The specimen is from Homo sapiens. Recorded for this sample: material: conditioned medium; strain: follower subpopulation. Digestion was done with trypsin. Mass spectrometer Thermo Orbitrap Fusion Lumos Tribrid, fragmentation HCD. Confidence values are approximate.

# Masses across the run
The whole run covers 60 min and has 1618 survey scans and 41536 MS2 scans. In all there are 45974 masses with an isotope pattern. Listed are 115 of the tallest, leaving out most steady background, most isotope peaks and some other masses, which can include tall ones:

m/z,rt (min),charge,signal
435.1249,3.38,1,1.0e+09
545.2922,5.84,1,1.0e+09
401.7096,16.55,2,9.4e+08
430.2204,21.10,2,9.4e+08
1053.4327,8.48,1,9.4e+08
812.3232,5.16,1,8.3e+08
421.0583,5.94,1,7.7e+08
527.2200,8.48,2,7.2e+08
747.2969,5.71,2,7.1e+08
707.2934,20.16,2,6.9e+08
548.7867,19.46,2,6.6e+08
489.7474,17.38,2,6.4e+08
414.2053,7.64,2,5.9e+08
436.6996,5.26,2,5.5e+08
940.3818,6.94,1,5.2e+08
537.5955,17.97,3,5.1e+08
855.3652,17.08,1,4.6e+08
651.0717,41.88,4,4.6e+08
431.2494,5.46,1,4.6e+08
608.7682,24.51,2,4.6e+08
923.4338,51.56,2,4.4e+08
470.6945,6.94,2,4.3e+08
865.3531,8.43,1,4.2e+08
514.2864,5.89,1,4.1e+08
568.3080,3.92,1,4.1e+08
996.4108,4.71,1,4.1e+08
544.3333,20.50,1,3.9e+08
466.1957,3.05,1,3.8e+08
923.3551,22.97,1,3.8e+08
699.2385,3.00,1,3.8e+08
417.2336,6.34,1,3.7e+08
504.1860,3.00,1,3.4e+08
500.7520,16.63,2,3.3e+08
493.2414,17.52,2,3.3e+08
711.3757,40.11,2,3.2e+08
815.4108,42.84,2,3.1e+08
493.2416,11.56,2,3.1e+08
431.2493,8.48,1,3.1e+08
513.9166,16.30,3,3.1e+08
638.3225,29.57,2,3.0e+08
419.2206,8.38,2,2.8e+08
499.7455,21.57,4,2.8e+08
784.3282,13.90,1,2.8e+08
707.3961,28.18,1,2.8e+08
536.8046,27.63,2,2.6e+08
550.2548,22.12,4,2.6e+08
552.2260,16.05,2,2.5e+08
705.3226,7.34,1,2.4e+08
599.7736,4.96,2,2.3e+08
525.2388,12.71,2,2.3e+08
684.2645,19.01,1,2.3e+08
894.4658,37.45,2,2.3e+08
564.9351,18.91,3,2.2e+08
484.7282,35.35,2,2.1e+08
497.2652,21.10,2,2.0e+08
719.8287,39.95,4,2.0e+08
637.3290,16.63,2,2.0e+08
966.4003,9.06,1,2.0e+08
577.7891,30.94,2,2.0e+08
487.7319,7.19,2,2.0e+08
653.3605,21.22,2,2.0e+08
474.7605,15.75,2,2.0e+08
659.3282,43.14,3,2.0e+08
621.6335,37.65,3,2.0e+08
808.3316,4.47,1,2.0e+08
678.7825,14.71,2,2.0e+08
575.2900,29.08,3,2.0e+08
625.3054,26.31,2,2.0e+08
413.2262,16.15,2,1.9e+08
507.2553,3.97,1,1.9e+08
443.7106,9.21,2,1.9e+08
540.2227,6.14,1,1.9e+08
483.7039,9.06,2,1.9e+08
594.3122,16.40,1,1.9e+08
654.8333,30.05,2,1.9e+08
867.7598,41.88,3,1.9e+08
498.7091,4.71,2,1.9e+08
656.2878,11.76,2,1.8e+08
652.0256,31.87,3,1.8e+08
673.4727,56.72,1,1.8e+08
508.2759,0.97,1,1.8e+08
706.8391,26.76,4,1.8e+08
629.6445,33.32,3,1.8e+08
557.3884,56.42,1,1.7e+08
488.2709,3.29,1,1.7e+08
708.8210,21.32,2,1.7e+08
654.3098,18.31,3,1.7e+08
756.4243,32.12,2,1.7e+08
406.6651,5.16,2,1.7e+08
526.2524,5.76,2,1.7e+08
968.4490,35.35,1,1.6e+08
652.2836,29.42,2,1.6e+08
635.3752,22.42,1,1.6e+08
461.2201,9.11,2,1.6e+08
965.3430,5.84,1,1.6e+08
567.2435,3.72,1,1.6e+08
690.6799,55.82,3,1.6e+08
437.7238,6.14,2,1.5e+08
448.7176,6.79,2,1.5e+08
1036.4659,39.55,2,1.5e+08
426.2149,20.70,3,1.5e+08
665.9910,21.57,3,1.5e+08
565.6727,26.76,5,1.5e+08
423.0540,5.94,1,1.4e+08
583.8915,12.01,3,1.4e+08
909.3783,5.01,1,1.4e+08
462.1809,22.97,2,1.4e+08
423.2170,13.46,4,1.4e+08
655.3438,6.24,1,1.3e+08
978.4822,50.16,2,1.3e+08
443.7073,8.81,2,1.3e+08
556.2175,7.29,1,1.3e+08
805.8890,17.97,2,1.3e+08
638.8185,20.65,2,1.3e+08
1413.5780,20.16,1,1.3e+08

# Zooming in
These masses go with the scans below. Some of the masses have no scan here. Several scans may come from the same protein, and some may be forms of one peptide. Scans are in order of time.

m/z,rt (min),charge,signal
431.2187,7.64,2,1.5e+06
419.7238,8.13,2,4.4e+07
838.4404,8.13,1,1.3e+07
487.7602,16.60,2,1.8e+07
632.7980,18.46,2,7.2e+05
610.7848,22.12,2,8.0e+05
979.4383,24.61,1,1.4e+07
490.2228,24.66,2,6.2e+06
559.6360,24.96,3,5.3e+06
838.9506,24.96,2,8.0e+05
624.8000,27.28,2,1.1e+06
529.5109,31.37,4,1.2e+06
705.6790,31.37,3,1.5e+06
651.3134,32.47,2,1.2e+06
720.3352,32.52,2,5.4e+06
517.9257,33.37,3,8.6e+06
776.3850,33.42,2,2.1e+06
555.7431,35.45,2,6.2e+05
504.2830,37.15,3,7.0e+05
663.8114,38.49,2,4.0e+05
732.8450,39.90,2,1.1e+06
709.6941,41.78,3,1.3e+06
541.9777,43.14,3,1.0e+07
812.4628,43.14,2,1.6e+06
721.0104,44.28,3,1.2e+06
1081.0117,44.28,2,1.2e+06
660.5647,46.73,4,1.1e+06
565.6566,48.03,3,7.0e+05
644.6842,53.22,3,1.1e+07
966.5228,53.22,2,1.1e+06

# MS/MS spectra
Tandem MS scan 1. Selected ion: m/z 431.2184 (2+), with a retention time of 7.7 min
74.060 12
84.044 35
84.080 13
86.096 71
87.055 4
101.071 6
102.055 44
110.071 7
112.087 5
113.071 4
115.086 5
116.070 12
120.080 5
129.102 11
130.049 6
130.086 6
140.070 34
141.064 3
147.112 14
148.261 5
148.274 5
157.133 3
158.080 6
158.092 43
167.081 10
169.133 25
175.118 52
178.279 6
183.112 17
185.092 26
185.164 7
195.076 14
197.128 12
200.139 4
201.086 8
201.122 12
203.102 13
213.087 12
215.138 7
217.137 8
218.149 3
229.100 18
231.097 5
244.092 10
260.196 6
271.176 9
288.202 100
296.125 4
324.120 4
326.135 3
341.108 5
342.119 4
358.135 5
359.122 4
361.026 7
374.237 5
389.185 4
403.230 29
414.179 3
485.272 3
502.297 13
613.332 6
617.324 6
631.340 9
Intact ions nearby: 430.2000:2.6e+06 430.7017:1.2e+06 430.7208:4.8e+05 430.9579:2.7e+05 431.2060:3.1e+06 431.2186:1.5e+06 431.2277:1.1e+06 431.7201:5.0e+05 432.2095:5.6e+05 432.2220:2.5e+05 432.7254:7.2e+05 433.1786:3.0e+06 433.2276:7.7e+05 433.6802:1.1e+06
Peak identities: y1 = 175.12 | y2 = 288.20 | y3 = 403.23 | y4 = 502.30 | y5 = 631.34 | b2 = 231.10 | y1-17 = 158.09 | y2-17 = 271.18 | y4-17 = 485.27 | y5-18 = 613.33 | b2-18 = 213.09 | a1 = 102.06 | a2 = 203.10 | immonium T = 74.06 | immonium E-18 = 84.04 | immonium L/I = 86.10 | immonium R-17 = 112.09
Call: ETEVDLR
Probability: 98%
Could also be: none in contention

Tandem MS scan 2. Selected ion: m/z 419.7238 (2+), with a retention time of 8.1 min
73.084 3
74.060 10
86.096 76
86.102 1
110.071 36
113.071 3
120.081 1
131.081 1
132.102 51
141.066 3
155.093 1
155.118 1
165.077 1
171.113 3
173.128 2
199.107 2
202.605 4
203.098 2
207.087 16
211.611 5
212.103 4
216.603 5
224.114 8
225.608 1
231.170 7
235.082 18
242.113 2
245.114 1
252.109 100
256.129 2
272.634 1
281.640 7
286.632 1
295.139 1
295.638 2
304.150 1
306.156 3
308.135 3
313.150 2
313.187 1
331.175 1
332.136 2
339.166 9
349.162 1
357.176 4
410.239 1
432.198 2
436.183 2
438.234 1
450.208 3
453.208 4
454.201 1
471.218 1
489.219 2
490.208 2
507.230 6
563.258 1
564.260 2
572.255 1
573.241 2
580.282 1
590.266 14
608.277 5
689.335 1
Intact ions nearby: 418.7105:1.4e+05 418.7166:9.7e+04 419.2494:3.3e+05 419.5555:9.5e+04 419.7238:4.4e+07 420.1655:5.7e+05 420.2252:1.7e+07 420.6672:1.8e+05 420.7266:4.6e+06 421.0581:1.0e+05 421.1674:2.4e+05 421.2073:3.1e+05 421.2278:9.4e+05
Peak identities: y1 = 132.10 | y2 = 231.17 | b2 = 252.11 | b3 = 349.16 | b4 = 450.21 | b4^2 = 225.61 | b5 = 507.23 | b6 = 608.28 | b2-17 = 235.08 | b3-17 = 332.14 | b4-18 = 432.20 | b4-18^2 = 216.60 | b5-18 = 489.22 | b5-17 = 490.21 | b5-18^2 = 245.11 | b6-18 = 590.27 | b6-18^2 = 295.64 | b7-18 = 689.34 | a2 = 224.11 | a6 = 580.28 | internal PT-28 = 171.11 | internal PT = 199.11 | internal NP = 212.10 | internal PTG = 256.13 | internal NPT-18 = 295.14 | internal NPT = 313.15 | internal PTGT = 357.18 | immonium T = 74.06 | immonium L/I = 86.10 | immonium H = 110.07
Call: HNPTGTVL
Probability: 99%
Could also be: none in contention

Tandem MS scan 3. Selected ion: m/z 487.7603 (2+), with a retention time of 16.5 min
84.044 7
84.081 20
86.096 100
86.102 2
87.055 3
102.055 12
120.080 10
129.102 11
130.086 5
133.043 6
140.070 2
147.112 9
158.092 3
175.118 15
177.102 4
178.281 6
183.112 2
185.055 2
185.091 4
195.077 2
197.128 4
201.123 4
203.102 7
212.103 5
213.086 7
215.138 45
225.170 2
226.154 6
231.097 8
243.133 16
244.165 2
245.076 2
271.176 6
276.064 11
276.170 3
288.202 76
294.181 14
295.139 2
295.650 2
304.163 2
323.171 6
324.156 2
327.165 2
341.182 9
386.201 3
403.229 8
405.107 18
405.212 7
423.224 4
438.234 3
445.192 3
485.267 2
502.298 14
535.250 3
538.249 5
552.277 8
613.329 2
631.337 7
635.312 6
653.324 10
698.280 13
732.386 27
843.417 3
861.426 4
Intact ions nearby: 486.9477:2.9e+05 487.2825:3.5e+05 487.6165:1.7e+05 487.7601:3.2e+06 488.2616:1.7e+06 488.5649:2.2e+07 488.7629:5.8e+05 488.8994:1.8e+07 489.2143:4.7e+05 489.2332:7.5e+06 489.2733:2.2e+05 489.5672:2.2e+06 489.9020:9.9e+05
Relative to scan 1, this peptide measures about 113.08 Da heavier. Recurring here: that scan's y1, y2, y3, y4 and y5.
Peak identities: y1 = 175.12 | y2 = 288.20 | y3 = 403.23 | y4 = 502.30 | y5 = 631.34 | y6 = 732.39 | y7 = 861.43 | b2 = 243.13 | y1-17 = 158.09 | y2-17 = 271.18 | y3-17 = 386.20 | y4-17 = 485.27 | y5-18 = 613.33 | y7-18 = 843.42 | a2 = 215.14 | internal ET-28 = 203.10 | internal ET-18 = 213.09 | internal ET = 231.10 | internal TEVD = 445.19 | immonium E-18 = 84.04 | immonium L/I = 86.10 | immonium E = 102.06
Call: LETEVDLR
Probability: 99%
Could also be: none in contention

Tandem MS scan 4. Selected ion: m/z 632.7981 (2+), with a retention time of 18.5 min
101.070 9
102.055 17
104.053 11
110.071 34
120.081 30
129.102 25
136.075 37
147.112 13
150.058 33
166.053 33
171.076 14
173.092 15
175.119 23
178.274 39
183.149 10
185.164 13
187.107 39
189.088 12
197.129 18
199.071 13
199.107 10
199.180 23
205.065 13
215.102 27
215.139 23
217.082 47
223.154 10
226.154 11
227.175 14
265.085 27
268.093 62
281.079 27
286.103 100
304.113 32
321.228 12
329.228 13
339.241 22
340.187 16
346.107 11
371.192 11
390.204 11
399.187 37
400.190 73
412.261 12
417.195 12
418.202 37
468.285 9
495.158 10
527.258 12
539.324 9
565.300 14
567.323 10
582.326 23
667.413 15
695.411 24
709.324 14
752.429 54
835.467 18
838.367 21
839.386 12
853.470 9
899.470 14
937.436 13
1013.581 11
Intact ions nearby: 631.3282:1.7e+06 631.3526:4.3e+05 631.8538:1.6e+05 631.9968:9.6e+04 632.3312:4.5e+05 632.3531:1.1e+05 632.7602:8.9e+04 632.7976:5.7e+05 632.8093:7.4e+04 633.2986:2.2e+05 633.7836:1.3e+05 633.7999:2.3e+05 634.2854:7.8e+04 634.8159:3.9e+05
Peak identities: y1 = 150.06 | y2 = 265.09 | b2 = 226.15 | b3 = 339.24 | b4 = 468.29 | b5 = 582.33 | b6 = 695.41 | b7 = 752.43 | b8 = 899.47 | y4-18 = 495.16 | b3-18 = 321.23 | b5-17 = 565.30 | b8-64 = 835.47 | a6 = 667.41 | immonium E = 102.06 | immonium M = 104.05
Call: KPLENLGM[Oxidation]TDM
Probability: 98%
Could also be: none in contention

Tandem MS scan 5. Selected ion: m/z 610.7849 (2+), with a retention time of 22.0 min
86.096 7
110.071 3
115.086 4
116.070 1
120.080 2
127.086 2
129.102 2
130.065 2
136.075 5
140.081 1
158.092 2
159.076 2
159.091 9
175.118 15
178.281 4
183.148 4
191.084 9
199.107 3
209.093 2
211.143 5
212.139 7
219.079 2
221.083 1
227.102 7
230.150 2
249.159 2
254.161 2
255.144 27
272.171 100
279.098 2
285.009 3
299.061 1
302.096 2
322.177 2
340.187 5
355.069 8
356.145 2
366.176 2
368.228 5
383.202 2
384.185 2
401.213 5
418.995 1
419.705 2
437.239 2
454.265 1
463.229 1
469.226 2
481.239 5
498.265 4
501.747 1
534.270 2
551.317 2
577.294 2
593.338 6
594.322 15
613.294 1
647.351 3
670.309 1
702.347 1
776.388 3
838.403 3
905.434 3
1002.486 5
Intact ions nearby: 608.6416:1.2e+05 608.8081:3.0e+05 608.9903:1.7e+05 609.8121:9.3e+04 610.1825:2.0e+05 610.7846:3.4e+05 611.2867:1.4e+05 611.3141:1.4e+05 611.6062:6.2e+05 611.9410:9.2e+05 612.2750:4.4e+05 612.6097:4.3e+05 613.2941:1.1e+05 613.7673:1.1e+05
Peak identities: y1 = 175.12 | y4 = 534.27 | y5 = 647.35 | y6 = 776.39 | y7 = 905.43 | y8 = 1002.49 | y8^2 = 501.75 | b2 = 219.08 | y1-17 = 158.09 | a2 = 191.08 | immonium L/I = 86.10
Call: M[Oxidation]APEEIIMDR
Probability: 90%
Could also be: none in contention

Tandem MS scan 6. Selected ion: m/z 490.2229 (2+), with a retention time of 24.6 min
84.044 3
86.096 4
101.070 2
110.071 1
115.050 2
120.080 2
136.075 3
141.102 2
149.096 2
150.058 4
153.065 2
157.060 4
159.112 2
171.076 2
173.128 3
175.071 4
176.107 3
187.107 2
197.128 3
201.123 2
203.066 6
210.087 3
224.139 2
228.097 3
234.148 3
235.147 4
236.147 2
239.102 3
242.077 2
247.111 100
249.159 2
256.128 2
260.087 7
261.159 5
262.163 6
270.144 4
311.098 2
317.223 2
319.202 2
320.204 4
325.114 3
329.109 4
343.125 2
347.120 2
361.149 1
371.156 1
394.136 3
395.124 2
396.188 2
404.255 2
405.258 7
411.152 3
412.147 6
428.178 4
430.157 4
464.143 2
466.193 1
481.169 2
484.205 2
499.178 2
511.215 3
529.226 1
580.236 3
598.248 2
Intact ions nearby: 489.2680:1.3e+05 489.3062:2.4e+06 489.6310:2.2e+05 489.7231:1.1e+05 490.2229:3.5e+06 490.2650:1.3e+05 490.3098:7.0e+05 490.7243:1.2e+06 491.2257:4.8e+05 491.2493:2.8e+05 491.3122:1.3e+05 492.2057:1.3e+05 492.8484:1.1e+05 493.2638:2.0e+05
Peak identities: y1 = 150.06 | y2 = 247.11 | b2 = 203.07 | b3 = 260.09 | b4 = 347.12 | b3-18 = 242.08 | b4-18 = 329.11 | b5-18 = 430.16 | b6-18 = 529.23 | a2 = 175.07 | internal VS-28 = 159.11 | internal TV-28 = 173.13 | internal VS = 187.11 | internal VP = 197.13 | internal TV = 201.12
Call: SDGSTVSVPM
Probability: 98%
Could also be: none in contention

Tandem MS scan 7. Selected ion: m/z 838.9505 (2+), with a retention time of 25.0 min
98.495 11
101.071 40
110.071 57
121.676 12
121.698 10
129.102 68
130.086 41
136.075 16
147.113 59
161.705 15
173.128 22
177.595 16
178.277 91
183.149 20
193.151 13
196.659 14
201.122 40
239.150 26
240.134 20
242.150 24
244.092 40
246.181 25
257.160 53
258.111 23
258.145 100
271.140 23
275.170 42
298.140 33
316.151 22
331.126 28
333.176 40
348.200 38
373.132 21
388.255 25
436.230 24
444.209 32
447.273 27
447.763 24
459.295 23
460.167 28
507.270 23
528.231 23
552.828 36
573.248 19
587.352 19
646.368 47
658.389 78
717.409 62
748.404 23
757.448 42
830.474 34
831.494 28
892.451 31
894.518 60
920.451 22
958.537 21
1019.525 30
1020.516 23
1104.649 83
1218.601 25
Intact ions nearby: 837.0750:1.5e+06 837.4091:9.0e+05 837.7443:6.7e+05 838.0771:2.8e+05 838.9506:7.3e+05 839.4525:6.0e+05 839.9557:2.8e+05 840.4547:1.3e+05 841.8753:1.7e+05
Peak identities: y1 = 147.11 | y2 = 275.17 | y3 = 388.26 | y4 = 459.30 | y5 = 587.35 | y6 = 658.39 | y7 = 757.45 | y8 = 894.52 | y8^2 = 447.76 | y10 = 1104.65 | y10^2 = 552.83 | b2 = 201.12 | b3 = 316.15 | b4 = 444.21 | b5 = 573.25 | b8 = 920.45 | b9 = 1019.53 | b11 = 1218.60 | y1-18 = 129.10 | y1-17 = 130.09 | y2-18 = 257.16 | y2-17 = 258.15 | b3-18 = 298.14 | a2 = 173.13 | a8 = 892.45 | internal LQ = 242.15 | internal DQ = 244.09 | internal AQA = 271.14 | internal SDQ = 331.13 | internal PLH = 348.20 | internal HVAQ = 436.23 | internal PLHV = 447.27 | internal SDQE = 460.17 | internal PLHVAQ = 646.37 | immonium Q = 101.07 | immonium H = 110.07
Call: LSDQEPLHVAQALQK
Probability: 99%
Could also be: none in contention

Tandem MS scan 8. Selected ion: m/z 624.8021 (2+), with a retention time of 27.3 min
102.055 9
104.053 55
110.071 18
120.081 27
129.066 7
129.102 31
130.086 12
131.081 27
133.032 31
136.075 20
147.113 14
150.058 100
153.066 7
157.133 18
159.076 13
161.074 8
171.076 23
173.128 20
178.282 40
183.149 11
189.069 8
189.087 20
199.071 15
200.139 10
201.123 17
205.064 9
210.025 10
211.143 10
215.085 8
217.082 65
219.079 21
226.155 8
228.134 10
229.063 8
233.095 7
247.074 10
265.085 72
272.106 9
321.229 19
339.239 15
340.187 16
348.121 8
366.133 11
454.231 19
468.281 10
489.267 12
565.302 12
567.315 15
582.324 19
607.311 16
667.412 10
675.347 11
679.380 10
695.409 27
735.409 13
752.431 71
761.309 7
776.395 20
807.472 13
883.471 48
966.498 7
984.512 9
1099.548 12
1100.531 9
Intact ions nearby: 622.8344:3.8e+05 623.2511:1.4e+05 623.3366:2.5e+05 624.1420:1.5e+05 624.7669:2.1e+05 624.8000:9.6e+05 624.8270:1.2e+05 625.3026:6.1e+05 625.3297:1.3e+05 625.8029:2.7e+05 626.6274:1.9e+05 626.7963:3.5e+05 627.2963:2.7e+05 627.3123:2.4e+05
Against scan 4, the neutral mass is about 15.99 Da lighter. Recurring here: that scan's b2, b3, b4, b5, b6, b7, y1 and y2. Moved by the same mass: scan 4's b8 to 883.47.
Peak identities: y1 = 150.06 | y2 = 265.09 | y3 = 366.13 | b2 = 226.16 | b3 = 339.24 | b4 = 468.28 | b5 = 582.32 | b6 = 695.41 | b7 = 752.43 | b8 = 883.47 | b9 = 984.51 | b10 = 1099.55 | y2-18 = 247.07 | y3-18 = 348.12 | b3-18 = 321.23 | b5-17 = 565.30 | b7-17 = 735.41 | a6 = 667.41 | internal GM-28 = 161.07 | internal PL-28 = 183.15 | internal GM = 189.07 | internal TD-28 = 189.09 | internal TD-18 = 199.07 | internal NL-28 = 200.14 | internal PL = 211.14 | internal MT-18 = 215.09 | internal TD = 217.08 | internal NL = 228.13 | internal MT = 233.10 | internal PLE = 340.19 | internal PLEN = 454.23 | internal PLENL = 567.32 | immonium E = 102.06 | immonium M = 104.05
Call: KPLENLGMTDM
Probability: 99%
Could also be: none in contention

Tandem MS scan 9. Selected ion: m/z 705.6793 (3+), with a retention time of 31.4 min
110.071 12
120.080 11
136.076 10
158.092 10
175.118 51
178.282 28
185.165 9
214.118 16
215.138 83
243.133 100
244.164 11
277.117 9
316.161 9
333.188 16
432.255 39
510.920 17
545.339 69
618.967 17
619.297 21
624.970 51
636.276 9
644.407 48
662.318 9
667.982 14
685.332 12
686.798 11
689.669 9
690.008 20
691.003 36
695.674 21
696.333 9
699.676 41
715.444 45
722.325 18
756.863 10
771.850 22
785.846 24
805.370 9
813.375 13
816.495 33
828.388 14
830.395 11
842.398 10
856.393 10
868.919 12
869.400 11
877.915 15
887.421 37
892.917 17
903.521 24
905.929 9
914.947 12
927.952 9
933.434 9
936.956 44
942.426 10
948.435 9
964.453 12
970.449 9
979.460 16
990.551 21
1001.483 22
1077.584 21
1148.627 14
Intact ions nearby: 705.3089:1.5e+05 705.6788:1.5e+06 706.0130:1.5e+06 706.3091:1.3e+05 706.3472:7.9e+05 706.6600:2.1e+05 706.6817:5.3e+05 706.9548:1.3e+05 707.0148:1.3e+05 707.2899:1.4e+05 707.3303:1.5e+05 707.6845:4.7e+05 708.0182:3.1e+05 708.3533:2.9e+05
Peak identities: y1 = 175.12 | y3 = 333.19 | y4 = 432.26 | y5 = 545.34 | y6 = 644.41 | y7 = 715.44 | y8 = 816.50 | y9 = 903.52 | y10 = 990.55 | y11 = 1077.58 | y12 = 1148.63 | y17^2 = 830.40 | y18^2 = 887.42 | y19^2 = 936.96 | y19^3 = 624.97 | y20^2 = 1001.48 | y20^3 = 667.98 | b2 = 243.13 | y1-17 = 158.09 | y3-17 = 316.16 | y19-18^2 = 927.95 | a2 = 215.14 | precursor-18^3 = 699.68 | internal VN = 214.12
Call: IEVNESGTVASSSTAVIVSAR plus a calcium ion in place of two protons (+37.947 Da), site not determined
Probability: 90%
Could also be: none in contention

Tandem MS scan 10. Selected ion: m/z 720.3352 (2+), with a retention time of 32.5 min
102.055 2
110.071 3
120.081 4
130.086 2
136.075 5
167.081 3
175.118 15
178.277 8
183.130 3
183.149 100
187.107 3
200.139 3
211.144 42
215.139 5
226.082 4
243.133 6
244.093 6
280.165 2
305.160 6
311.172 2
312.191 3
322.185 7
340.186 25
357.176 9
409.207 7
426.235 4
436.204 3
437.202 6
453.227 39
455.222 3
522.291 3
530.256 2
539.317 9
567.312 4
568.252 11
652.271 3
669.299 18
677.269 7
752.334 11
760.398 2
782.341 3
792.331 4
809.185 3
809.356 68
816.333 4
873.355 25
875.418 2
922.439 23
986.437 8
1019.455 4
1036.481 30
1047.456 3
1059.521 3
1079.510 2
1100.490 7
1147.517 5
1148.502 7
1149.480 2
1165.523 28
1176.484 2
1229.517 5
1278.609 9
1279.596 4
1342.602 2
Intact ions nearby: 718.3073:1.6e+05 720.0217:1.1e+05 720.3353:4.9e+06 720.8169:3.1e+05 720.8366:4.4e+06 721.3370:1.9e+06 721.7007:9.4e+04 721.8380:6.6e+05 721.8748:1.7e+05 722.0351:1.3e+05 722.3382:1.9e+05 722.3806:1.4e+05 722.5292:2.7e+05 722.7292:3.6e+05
Peak identities: y1 = 175.12 | y2 = 322.19 | y3 = 453.23 | y4 = 568.25 | y5 = 669.30 | y6 = 816.33 | y7 = 873.36 | y8 = 986.44 | y9 = 1100.49 | y10 = 1229.52 | y11 = 1342.60 | b2 = 211.14 | b3 = 340.19 | b5 = 567.31 | y2-17 = 305.16 | y3-17 = 436.20 | y5-17 = 652.27 | y6-64 = 752.33 | y7-64 = 809.36 | y8-64 = 922.44 | y9-64 = 1036.48 | y10-64 = 1165.52 | y11-64 = 1278.61 | b4-17 = 437.20 | a2 = 183.15 | a3 = 312.19 | a5 = 539.32 | internal LE-28 = 215.14 | internal EN-18 = 226.08 | internal LE = 243.13 | internal EN = 244.09 | internal LEN = 357.18 | immonium E = 102.06 | immonium F = 120.08
Call: PLENLGM[Oxidation]TDMFR
Probability: 99%
Could also be: none in contention

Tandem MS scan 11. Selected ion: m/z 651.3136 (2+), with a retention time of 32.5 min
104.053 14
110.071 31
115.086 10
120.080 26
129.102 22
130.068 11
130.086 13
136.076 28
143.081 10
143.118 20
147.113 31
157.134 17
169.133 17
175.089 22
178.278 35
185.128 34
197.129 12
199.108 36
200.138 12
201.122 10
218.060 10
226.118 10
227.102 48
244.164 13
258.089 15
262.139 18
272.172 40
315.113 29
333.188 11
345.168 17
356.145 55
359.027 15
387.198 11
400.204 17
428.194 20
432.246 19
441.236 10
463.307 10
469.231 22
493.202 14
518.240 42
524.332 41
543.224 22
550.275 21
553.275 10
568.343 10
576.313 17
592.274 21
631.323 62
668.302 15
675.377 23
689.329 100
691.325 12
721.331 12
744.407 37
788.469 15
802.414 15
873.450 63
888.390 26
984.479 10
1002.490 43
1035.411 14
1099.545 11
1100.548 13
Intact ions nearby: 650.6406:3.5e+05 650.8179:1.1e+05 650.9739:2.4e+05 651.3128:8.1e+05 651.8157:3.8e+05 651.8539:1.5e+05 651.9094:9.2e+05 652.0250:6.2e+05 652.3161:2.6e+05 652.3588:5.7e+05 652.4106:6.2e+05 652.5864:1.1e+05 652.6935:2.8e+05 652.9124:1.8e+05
Peak identities: y2 = 272.17 | y3 = 387.20 | y4 = 518.24 | y5 = 631.32 | y6 = 744.41 | y7 = 873.45 | y8 = 1002.49 | y9 = 1099.55 | y9^2 = 550.28 | y8-18 = 984.48 | a2 = 175.09 | internal PEE = 356.15 | internal PEEI = 469.23 | immonium M = 104.05 | y9 13C = 1100.55
Call: MAPEEIIMDRP
Probability: 99%
Could also be: none in contention

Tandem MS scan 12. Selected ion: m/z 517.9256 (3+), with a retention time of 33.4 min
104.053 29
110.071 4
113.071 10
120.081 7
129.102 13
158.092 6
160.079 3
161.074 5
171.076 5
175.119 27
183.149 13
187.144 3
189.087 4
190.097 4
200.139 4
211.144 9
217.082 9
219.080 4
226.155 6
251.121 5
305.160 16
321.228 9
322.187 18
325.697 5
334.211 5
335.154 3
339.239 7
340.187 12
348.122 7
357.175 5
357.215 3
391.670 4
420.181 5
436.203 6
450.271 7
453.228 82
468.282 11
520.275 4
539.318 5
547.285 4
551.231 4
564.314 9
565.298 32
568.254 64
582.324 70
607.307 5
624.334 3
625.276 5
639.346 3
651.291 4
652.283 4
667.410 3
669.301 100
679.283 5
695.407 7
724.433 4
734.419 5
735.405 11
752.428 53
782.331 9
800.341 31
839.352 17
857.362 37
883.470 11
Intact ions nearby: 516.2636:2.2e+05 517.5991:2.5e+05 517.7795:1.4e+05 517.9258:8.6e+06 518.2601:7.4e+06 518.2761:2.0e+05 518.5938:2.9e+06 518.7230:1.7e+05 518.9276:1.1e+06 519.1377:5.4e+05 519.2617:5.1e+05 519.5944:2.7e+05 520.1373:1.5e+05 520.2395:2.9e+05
Compared with scan 8, this peptide measures about 303.17 Da heavier. The peaks in common include that scan's b2, b3, b4, b5, b6, b7 and b8. Shifted by that mass: scan 8's y1 to 453.23 (y3 here), y2 to 568.25 (y4 here), y3 to 669.30 (y5 here).
Peak identities: y1 = 175.12 | y2 = 322.19 | y3 = 453.23 | y4 = 568.25 | y5 = 669.30 | y5^2 = 335.15 | y6 = 800.34 | y7 = 857.36 | b2 = 226.16 | b3 = 339.24 | b4 = 468.28 | b5 = 582.32 | b6 = 695.41 | b7 = 752.43 | b8 = 883.47 | y1-17 = 158.09 | y2-17 = 305.16 | y3-17 = 436.20 | y4-17 = 551.23 | y5-18 = 651.29 | y6-18 = 782.33 | y6-18^2 = 391.67 | y7-18 = 839.35 | y7-18^2 = 420.18 | b3-18 = 321.23 | b4-18 = 450.27 | b5-18 = 564.31 | b5-17 = 565.30 | b7-18 = 734.42 | b7-17 = 735.41 | a6 = 667.41 | a7 = 724.43 | internal PL-28 = 183.15 | internal TD-28 = 189.09 | internal PL = 211.14 | internal TD = 217.08 | internal PLE = 340.19 | internal MTD = 348.12 | internal LEN = 357.18 | internal PLENLG = 624.33 | immonium M = 104.05 | immonium F = 120.08
Call: KPLENLGMTDMFR
Probability: 99%
Could also be: none in contention

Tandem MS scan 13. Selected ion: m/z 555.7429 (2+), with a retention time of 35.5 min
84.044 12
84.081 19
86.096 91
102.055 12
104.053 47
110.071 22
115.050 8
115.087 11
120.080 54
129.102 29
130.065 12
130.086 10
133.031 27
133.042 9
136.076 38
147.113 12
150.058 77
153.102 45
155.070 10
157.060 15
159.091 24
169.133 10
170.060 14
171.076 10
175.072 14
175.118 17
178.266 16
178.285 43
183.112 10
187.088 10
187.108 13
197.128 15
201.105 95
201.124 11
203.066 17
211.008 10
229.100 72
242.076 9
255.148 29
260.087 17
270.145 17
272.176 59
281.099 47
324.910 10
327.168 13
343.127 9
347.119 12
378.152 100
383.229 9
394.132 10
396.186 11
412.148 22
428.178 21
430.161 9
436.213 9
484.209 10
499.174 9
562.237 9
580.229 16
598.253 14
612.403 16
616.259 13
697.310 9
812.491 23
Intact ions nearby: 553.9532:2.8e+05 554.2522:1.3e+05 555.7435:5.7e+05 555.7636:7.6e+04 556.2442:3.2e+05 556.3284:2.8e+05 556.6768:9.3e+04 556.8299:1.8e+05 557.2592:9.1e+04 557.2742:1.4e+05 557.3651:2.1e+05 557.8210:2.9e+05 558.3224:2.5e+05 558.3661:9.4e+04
Relative to scan 6, this peptide measures about 131.04 Da heavier. Recurring here: that scan's b2, b3, b4 and y1. Moved by the same mass: that scan's y2 to 378.15 (y3 here).
Peak identities: y1 = 150.06 | y2 = 281.10 | y3 = 378.15 | b2 = 203.07 | b3 = 260.09 | b4 = 347.12 | b3-18 = 242.08 | b5-18 = 430.16 | b7-18 = 616.26 | a2 = 175.07 | internal VSVP = 383.23 | immonium M = 104.05
Call: SDGSTVSVPMM
Probability: 99%
Could also be: none in contention

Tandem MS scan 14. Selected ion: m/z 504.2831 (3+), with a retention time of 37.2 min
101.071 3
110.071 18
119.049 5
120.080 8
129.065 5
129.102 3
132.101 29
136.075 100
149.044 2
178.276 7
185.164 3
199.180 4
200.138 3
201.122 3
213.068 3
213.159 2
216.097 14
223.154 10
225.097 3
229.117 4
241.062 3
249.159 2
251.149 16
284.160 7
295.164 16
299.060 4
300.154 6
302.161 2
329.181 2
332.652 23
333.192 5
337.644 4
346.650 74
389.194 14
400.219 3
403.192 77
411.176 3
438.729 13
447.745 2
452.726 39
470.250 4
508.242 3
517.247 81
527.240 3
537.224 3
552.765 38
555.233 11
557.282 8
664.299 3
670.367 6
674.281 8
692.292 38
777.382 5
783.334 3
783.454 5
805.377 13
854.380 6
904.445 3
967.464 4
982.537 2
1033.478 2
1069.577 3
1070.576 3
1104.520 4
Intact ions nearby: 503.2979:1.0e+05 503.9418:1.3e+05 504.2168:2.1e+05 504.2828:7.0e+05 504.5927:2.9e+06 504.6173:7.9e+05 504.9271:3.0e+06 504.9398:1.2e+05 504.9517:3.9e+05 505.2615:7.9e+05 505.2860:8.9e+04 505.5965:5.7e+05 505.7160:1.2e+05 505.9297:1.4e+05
Peak identities: y2 = 333.19 | y3 = 470.25 | y4 = 557.28 | y5 = 670.37 | y6 = 783.45 | y8 = 982.54 | y9 = 1069.58 | b2 = 216.10 | b3 = 329.18 | y1-18 = 129.10 | y7-17^2 = 447.75 | immonium Q = 101.07 | immonium H = 110.07 | y9 13C = 1070.58
Call: TNILSAQLISHWK
Probability: 90%
Could also be: none in contention

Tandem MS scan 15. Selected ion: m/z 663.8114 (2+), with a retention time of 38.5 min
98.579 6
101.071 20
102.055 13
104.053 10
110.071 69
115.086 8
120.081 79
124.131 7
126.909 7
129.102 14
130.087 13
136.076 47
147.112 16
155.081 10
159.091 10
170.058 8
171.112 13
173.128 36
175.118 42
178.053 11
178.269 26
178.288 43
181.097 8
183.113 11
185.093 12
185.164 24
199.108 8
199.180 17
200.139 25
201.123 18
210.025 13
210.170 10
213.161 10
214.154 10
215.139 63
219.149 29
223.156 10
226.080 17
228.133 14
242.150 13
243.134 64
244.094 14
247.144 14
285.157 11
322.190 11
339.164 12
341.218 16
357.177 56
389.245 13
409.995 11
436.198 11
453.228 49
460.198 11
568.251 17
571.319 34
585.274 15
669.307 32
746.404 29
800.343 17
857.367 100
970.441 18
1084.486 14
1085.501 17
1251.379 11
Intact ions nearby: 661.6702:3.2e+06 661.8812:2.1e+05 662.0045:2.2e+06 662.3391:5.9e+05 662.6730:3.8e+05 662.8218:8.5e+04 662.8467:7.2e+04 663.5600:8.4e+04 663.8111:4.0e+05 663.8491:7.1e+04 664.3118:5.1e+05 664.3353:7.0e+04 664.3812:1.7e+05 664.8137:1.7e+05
Compared with scan 12, this peptide measures about 225.15 Da lighter. Recurring here: scan 12's y1, y2, y3, y4, y5, y6 and y7. Moved by the same mass: scan 12's b4 to 243.13 (b2 here), b5 to 357.18 (b3 here).
Peak identities: y1 = 175.12 | y2 = 322.19 | y3 = 453.23 | y4 = 568.25 | y5 = 669.31 | y6 = 800.34 | y7 = 857.37 | y8 = 970.44 | y9 = 1084.49 | b2 = 243.13 | b3 = 357.18 | y3-17 = 436.20 | b3-18 = 339.16 | a2 = 215.14 | internal LG = 171.11 | internal NL-28 = 200.14 | internal EN-18 = 226.08 | internal NL = 228.13 | internal EN = 244.09 | internal NLG = 285.16 | immonium E = 102.06 | immonium M = 104.05 | immonium F = 120.08
Call: LENLGMTDMFR
Probability: 99%
Could also be: none in contention

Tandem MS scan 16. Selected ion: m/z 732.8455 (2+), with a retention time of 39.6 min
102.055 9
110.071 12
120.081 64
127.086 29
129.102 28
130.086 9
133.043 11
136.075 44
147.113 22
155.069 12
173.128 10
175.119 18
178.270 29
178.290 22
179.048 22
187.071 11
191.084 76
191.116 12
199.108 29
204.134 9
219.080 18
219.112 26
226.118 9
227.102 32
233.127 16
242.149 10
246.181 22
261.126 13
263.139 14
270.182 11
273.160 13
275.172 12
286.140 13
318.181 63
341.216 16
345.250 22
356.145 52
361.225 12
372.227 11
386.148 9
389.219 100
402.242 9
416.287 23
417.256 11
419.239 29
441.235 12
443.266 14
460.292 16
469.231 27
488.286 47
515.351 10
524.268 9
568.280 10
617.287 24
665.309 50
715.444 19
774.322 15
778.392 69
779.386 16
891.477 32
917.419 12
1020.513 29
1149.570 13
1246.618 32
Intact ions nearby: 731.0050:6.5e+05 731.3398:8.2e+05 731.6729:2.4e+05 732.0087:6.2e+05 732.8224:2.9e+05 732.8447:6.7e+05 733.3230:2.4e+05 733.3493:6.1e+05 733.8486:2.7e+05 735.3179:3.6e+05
Relative to scan 5, the neutral mass is about 244.12 Da heavier. Shared peaks include scan 5's b2. Shifted by that mass: that scan's y1 to 419.24 (y3 here), y4 to 778.39 (y6 here), y5 to 891.48 (y7 here), y6 to 1020.51 (y8 here), y7 to 1149.57 (y9 here).
Peak identities: y2 = 263.14 | y3 = 419.24 | y5 = 665.31 | y6 = 778.39 | y7 = 891.48 | y8 = 1020.51 | y9 = 1149.57 | y10 = 1246.62 | b2 = 219.08 | a2 = 191.08 | internal PEE = 356.15 | internal PEEI = 469.23 | immonium E = 102.06 | immonium F = 120.08
Call: M[Oxidation]APEEIIMDRPF
Probability: 99%
Could also be: none in contention

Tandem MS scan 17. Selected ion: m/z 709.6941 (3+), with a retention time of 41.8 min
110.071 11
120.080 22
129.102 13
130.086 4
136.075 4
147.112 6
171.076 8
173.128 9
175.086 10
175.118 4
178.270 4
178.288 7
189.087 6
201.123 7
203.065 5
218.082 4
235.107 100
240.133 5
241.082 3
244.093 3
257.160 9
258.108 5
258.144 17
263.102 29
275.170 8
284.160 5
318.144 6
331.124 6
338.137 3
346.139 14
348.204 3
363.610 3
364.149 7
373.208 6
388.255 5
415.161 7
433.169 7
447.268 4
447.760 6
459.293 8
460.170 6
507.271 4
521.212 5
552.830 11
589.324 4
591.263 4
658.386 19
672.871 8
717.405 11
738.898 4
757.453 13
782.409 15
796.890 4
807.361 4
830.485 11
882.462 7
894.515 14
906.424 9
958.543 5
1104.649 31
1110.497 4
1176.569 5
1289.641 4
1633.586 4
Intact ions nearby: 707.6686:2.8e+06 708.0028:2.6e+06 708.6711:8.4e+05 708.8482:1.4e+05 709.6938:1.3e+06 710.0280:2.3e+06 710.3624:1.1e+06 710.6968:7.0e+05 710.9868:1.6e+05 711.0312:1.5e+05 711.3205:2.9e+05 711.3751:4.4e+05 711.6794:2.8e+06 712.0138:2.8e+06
Compared with scan 7, the neutral mass is about 450.17 Da heavier. The peaks in common include scan 7's y3, y4, y6, y7, y8, y8^2, y10 and y10^2.
Peak identities: y1 = 147.11 | y2 = 275.17 | y3 = 388.26 | y4 = 459.29 | y6 = 658.39 | y7 = 757.45 | y8 = 894.52 | y8^2 = 447.76 | y10 = 1104.65 | y10^2 = 552.83 | y13^2 = 738.90 | y14^2 = 782.41 | y16^2 = 882.46 | b2 = 263.10 | b3 = 364.15 | y1-18 = 129.10 | y1-17 = 130.09 | y2-18 = 257.16 | y2-17 = 258.14 | y12-17^2 = 672.87 | b3-18 = 346.14 | b4-18 = 433.17 | a2 = 235.11 | internal TS-18 = 171.08 | internal SL-28 = 173.13 | internal TS = 189.09 | internal SL = 201.12 | internal SD = 203.07 | internal DQ = 244.09 | internal QE = 258.11 | internal SDQ = 331.12 | internal PLH = 348.20 | internal PLHV = 447.27 | immonium H = 110.07 | immonium F = 120.08
Call: DFTSLSDQEPLHVAQALQK
Probability: 99%
Could also be: none in contention

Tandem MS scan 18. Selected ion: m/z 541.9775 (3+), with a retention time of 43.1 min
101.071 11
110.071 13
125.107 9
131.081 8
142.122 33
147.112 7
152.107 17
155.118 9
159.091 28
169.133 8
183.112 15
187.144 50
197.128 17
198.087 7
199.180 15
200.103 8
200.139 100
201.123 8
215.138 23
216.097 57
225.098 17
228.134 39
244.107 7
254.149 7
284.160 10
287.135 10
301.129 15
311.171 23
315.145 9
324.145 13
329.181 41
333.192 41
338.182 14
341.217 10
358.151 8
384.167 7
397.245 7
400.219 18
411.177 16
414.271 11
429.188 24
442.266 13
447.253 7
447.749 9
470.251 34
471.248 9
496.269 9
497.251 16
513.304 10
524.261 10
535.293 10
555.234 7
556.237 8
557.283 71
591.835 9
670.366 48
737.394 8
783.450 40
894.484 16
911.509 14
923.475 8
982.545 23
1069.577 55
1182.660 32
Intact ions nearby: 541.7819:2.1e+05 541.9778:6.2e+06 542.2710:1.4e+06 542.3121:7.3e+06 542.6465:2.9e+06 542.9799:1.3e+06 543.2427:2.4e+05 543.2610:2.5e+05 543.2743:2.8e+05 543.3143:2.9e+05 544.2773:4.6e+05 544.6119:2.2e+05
Relative to scan 14, the neutral mass is about 113.08 Da heavier. The peaks in common include that scan's y2, y3, y4, y5, y6, y8 and y9. Shifted by that mass: scan 14's b2 to 329.18 (b3 here), b3 to 442.27 (b4 here).
Peak identities: y1 = 147.11 | y2 = 333.19 | y3 = 470.25 | y4 = 557.28 | y5 = 670.37 | y6 = 783.45 | y7 = 911.51 | y8 = 982.55 | y9 = 1069.58 | y9^2 = 535.29 | y10 = 1182.66 | y10^2 = 591.84 | b2 = 215.14 | b3 = 329.18 | b4 = 442.27 | y7-17 = 894.48 | y7-18^2 = 447.25 | y7-17^2 = 447.75 | b2-18 = 197.13 | b3-18 = 311.17 | a2 = 187.14 | a4 = 414.27 | internal LS-18 = 183.11 | internal TN-18 = 198.09 | internal AQ = 200.10 | internal NI-28 = 200.14 | internal LS = 201.12 | internal TN = 216.10 | internal SH = 225.10 | internal NI = 228.13 | internal SAQ = 287.14 | internal HW = 324.15 | internal ISH = 338.18 | internal NIL = 341.22 | internal LSAQ = 400.22 | internal SHW = 411.18 | internal ISHW = 524.26 | immonium Q = 101.07 | immonium H = 110.07 | immonium W = 159.09
Call: LTNILSAQLISHWK
Probability: 99%
Could also be: none in contention

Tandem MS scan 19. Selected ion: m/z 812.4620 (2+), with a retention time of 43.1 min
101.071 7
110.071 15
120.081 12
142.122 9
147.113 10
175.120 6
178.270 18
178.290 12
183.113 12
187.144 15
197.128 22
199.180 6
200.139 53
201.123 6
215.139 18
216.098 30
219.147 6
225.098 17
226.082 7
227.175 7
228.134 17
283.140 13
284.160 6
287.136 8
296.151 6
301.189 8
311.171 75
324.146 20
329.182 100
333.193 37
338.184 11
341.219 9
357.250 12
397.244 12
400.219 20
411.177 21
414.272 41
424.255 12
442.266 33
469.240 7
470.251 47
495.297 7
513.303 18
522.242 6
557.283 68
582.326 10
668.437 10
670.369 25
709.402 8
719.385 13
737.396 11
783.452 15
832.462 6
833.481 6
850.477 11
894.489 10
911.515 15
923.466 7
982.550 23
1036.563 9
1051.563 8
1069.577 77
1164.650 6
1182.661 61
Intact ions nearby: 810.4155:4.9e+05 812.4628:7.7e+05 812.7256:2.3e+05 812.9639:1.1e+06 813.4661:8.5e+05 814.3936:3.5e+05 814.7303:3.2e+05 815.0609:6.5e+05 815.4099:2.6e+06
The same neutral mass as scan 18, in a different charge state and at about the same time. Shared peaks include that scan's y3, y4, y5, y6, y7, y8, y9 and y10.
Peak identities: y1 = 147.11 | y2 = 333.19 | y3 = 470.25 | y4 = 557.28 | y5 = 670.37 | y6 = 783.45 | y7 = 911.52 | y8 = 982.55 | y9 = 1069.58 | y10 = 1182.66 | b2 = 215.14 | b3 = 329.18 | b4 = 442.27 | y7-17 = 894.49 | y9-18 = 1051.56 | y10-18 = 1164.65 | b2-18 = 197.13 | b3-18 = 311.17 | b4-18 = 424.26 | a2 = 187.14 | a3 = 301.19 | a4 = 414.27 | internal LS-18 = 183.11 | internal IL-28 = 199.18 | internal NI-28 = 200.14 | internal LS = 201.12 | internal TN = 216.10 | internal SH = 225.10 | internal IL = 227.18 | internal NI = 228.13 | internal SAQ = 287.14 | internal HW-28 = 296.15 | internal HW = 324.15 | internal ISH = 338.18 | internal NIL = 341.22 | internal LSAQ = 400.22 | internal SHW = 411.18 | immonium Q = 101.07 | immonium H = 110.07
Call: LTNILSAQLISHWK
Probability: 99%
Could also be: none in contention

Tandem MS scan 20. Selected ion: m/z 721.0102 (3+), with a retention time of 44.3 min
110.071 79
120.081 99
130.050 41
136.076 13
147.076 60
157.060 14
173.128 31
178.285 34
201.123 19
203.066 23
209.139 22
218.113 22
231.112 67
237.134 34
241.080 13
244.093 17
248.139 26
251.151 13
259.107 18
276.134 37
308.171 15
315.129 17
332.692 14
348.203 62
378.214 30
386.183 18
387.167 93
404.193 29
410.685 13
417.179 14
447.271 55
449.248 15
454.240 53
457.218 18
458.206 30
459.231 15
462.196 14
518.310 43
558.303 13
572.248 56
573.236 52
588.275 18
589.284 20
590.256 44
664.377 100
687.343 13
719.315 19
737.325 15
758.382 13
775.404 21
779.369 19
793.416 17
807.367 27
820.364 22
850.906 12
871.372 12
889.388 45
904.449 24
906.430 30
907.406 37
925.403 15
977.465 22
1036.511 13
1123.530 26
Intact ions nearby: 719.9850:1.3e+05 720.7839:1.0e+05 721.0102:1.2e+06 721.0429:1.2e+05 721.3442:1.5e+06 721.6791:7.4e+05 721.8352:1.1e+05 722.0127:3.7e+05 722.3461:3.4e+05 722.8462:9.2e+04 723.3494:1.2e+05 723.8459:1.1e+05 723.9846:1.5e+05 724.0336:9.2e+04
Peak identities: y1 = 147.08 | y2 = 218.11 | y4 = 454.24 | y6 = 664.38 | y6^2 = 332.69 | y7 = 793.42 | y9 = 1036.51 | y10 = 1123.53 | b2 = 276.13 | b3 = 404.19 | b5 = 590.26 | b6 = 737.33 | b8 = 925.40 | y1-17 = 130.05 | y7-18 = 775.40 | y8-17 = 904.45 | b2-17 = 259.11 | b3-18 = 386.18 | b3-17 = 387.17 | b4-18 = 457.22 | b4-17 = 458.21 | b5-18 = 572.25 | b6-18 = 719.32 | b7-18 = 820.36 | a2 = 248.14 | internal SL-28 = 173.13 | internal SL = 201.12 | internal SD = 203.07 | internal HV-28 = 209.14 | internal HV = 237.13 | internal DQ = 244.09 | internal LH = 251.15 | internal HVA = 308.17 | internal QAD = 315.13 | internal PLH = 348.20 | internal PLHV = 447.27 | internal FQAD = 462.20 | internal PLHVA = 518.31 | immonium H = 110.07 | immonium F = 120.08
Call: QFQADFTSLSDQEPLHVAQ
Probability: 99%
Could also be: none in contention

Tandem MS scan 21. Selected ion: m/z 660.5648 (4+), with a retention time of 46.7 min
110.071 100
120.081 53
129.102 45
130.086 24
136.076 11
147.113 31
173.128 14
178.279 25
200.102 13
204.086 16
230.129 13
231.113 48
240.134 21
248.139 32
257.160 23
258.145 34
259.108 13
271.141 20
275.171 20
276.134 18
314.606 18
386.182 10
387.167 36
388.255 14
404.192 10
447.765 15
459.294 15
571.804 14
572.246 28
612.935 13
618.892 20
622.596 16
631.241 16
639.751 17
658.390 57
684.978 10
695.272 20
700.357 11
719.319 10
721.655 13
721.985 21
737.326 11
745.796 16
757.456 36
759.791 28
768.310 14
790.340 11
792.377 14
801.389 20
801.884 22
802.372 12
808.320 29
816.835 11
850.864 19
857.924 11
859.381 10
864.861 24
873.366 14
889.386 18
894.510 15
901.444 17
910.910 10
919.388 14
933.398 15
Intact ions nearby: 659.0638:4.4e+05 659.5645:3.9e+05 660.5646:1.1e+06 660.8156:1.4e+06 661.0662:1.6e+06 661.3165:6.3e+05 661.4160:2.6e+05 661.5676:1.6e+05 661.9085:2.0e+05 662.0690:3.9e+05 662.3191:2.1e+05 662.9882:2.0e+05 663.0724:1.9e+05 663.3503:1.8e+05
Compared with scan 20, the neutral mass is about 478.22 Da heavier. Recurring here: that scan's b2, b3 and b6.
Peak identities: y1 = 147.11 | y2 = 275.17 | y3 = 388.26 | y4 = 459.29 | y6 = 658.39 | y7 = 757.46 | y8 = 894.51 | y8^2 = 447.77 | y12^2 = 700.36 | y14^2 = 801.39 | y15^2 = 857.92 | y16^2 = 901.44 | b2 = 276.13 | b3 = 404.19 | b6 = 737.33 | y1-18 = 129.10 | y1-17 = 130.09 | y2-18 = 257.16 | y2-17 = 258.15 | y14-18^2 = 792.38 | b2-17 = 259.11 | b3-18 = 386.18 | b3-17 = 387.17 | b5-18 = 572.25 | b6-18 = 719.32 | b16-17^2 = 933.40 | a2 = 248.14 | internal QA = 200.10 | internal AQA = 271.14 | immonium H = 110.07 | immonium F = 120.08 | y14^2 13C = 801.88
Call: QFQADFTSLSDQEPLHVAQALQK and a calcium ion in place of two protons (+37.947 Da), position not fixed by the fragments
Probability: 90%
Could also be: none in contention

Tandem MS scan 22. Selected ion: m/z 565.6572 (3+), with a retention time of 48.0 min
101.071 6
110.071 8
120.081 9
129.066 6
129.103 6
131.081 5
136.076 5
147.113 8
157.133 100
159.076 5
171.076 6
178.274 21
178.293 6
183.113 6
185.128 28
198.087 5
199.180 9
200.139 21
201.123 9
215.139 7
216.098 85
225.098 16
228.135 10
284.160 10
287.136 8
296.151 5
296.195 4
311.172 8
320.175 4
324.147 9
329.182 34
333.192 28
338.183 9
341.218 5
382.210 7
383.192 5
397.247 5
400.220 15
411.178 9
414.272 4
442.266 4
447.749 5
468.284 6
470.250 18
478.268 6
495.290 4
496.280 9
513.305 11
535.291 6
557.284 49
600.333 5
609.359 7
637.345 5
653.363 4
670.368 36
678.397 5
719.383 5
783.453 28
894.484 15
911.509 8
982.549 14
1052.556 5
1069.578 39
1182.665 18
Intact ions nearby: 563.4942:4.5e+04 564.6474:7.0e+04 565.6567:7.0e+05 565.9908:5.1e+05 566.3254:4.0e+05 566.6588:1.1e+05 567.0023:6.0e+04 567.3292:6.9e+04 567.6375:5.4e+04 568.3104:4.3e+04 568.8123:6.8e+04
Compared with scan 18, the neutral mass is about 71.04 Da heavier. The peaks in common include scan 18's y4, y5, y6, y7, y8, y9, y9^2 and y10. Shifted by that mass: scan 18's b3 to 400.22 (b4 here), b4 to 513.31 (b5 here).
Peak identities: y1 = 147.11 | y2 = 333.19 | y3 = 470.25 | y4 = 557.28 | y5 = 670.37 | y6 = 783.45 | y7 = 911.51 | y8 = 982.55 | y9 = 1069.58 | y9^2 = 535.29 | y10 = 1182.67 | b2 = 185.13 | b4 = 400.22 | b5 = 513.31 | y1-18 = 129.10 | y7-17 = 894.48 | y7-17^2 = 447.75 | y9-17 = 1052.56 | b4-18 = 382.21 | b4-17 = 383.19 | b5-18 = 495.29 | b5-17 = 496.28 | b6-17 = 609.36 | a2 = 157.13 | internal SA-28 = 131.08 | internal SA = 159.08 | internal LS-18 = 183.11 | internal TN-18 = 198.09 | internal NI-28 = 200.14 | internal LS = 201.12 | internal LT = 215.14 | internal TN = 216.10 | internal SH = 225.10 | internal NI = 228.14 | internal SAQ = 287.14 | internal HW-28 = 296.15 | internal LTN-18 = 311.17 | internal HW = 324.15 | internal LTN = 329.18 | internal ISH = 338.18 | internal NIL = 341.22 | internal SHW = 411.18 | internal LTNI = 442.27 | immonium Q = 101.07 | immonium H = 110.07
Call: ALTNILSAQLISHWK
Probability: 99%
Could also be: none in contention

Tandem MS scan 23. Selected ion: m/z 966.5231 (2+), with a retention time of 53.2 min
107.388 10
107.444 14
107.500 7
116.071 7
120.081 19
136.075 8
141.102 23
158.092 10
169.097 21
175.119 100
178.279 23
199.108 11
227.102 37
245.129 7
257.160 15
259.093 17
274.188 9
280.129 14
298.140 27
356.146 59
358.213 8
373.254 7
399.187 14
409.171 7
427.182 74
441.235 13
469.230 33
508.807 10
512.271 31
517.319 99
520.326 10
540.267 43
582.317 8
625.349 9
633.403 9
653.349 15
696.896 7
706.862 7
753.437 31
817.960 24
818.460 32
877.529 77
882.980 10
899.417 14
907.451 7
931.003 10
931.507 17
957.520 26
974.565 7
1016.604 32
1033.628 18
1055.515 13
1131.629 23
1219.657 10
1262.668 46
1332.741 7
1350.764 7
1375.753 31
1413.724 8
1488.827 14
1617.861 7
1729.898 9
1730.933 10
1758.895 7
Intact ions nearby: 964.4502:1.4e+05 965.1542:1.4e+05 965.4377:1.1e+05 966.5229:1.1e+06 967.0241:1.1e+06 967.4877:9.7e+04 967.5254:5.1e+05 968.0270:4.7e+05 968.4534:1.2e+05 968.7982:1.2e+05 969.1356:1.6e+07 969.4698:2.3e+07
Peak identities: y1 = 175.12 | y2 = 274.19 | y3 = 373.25 | y4 = 520.33 | y5 = 633.40 | y7 = 877.53 | y8 = 1033.63 | y8^2 = 517.32 | y11^2 = 696.90 | y12^2 = 753.44 | y13^2 = 817.96 | y15^2 = 931.00 | b2 = 169.10 | b3 = 298.14 | b4 = 427.18 | b5 = 540.27 | b6 = 653.35 | b8 = 899.42 | b9 = 1055.52 | b12^2 = 706.86 | y1-17 = 158.09 | y2-17 = 257.16 | y8-17 = 1016.60 | y8-17^2 = 508.81 | y9-17 = 1131.63 | y10-17 = 1262.67 | y11-17 = 1375.75 | y12-17 = 1488.83 | y13-17 = 1617.86 | b3-18 = 280.13 | b4-18 = 409.17 | a2 = 141.10 | a4 = 399.19 | a5 = 512.27 | precursor-18^2 = 957.52 | internal PE-28 = 199.11 | internal PE = 227.10 | internal PF = 245.13 | internal EE = 259.09 | internal PEE = 356.15 | internal IIM = 358.21 | internal PEEI = 469.23 | internal PEEII = 582.32 | immonium F = 120.08 | y13^2 13C = 818.46 | y15^2 13C = 931.51
Call: APEEIIMDRPFLFVVR
Probability: 99%
Could also be: none in contention

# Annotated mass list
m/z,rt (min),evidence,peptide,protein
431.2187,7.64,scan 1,ETEVDLR,SERPINE1
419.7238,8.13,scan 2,HNPTGTVL,SERPINE1
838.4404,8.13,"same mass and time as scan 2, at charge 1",HNPTGTVL,SERPINE1
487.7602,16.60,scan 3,LETEVDLR,SERPINE1
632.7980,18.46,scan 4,KPLENLGM[Oxidation]TDM,SERPINE1
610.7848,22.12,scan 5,M[Oxidation]APEEIIMDR,SERPINE1
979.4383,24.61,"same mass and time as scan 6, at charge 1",SDGSTVSVPM,SERPINE1
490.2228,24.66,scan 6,SDGSTVSVPM,SERPINE1
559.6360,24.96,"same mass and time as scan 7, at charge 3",LSDQEPLHVAQALQK,SERPINE1
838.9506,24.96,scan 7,LSDQEPLHVAQALQK,SERPINE1
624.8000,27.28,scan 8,KPLENLGMTDM,SERPINE1
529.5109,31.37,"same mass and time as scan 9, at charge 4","IEVNESGTVASSSTAVIVSAR and a calcium ion in place of two protons (+37.947 Da), position not fixed by the fragments",SERPINE1
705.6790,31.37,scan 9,IEVNESGTVASSSTAVIVSAR + a calcium ion in place of two protons (+37.947 Da) (site open),SERPINE1
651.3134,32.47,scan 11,MAPEEIIMDRP,SERPINE1
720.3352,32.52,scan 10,PLENLGM[Oxidation]TDMFR,SERPINE1
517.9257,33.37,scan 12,KPLENLGMTDMFR,SERPINE1
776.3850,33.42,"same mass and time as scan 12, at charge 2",KPLENLGMTDMFR,SERPINE1
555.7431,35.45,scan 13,SDGSTVSVPMM,SERPINE1
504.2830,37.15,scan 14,TNILSAQLISHWK,SERPINE1
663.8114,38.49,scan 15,LENLGMTDMFR,SERPINE1
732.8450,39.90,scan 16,M[Oxidation]APEEIIMDRPF,SERPINE1
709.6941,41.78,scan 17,DFTSLSDQEPLHVAQALQK,SERPINE1
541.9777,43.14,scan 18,LTNILSAQLISHWK,SERPINE1
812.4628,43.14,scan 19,LTNILSAQLISHWK,SERPINE1
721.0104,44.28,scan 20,QFQADFTSLSDQEPLHVAQ,SERPINE1
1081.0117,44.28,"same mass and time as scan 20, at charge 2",QFQADFTSLSDQEPLHVAQ,SERPINE1
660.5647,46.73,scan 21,"QFQADFTSLSDQEPLHVAQALQK and a calcium ion in place of two protons (+37.947 Da), position not fixed by the fragments",SERPINE1
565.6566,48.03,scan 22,ALTNILSAQLISHWK,SERPINE1
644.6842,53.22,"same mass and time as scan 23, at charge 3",APEEIIMDRPFLFVVR,SERPINE1
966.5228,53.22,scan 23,APEEIIMDRPFLFVVR,SERPINE1

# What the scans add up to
- Scans 1, 2, 3, 4, 5, 6, 7, 8, 9, 10, 11, 12, 13, 14, 15, 16, 17, 18, 19, 20, 21, 22 and 23: 21 peptides of Plasminogen activator inhibitor 1 (SERPINE1, P05121). These scans cover residues 215-225, 272-286, 303-346 and 349-394 of its 402 residues.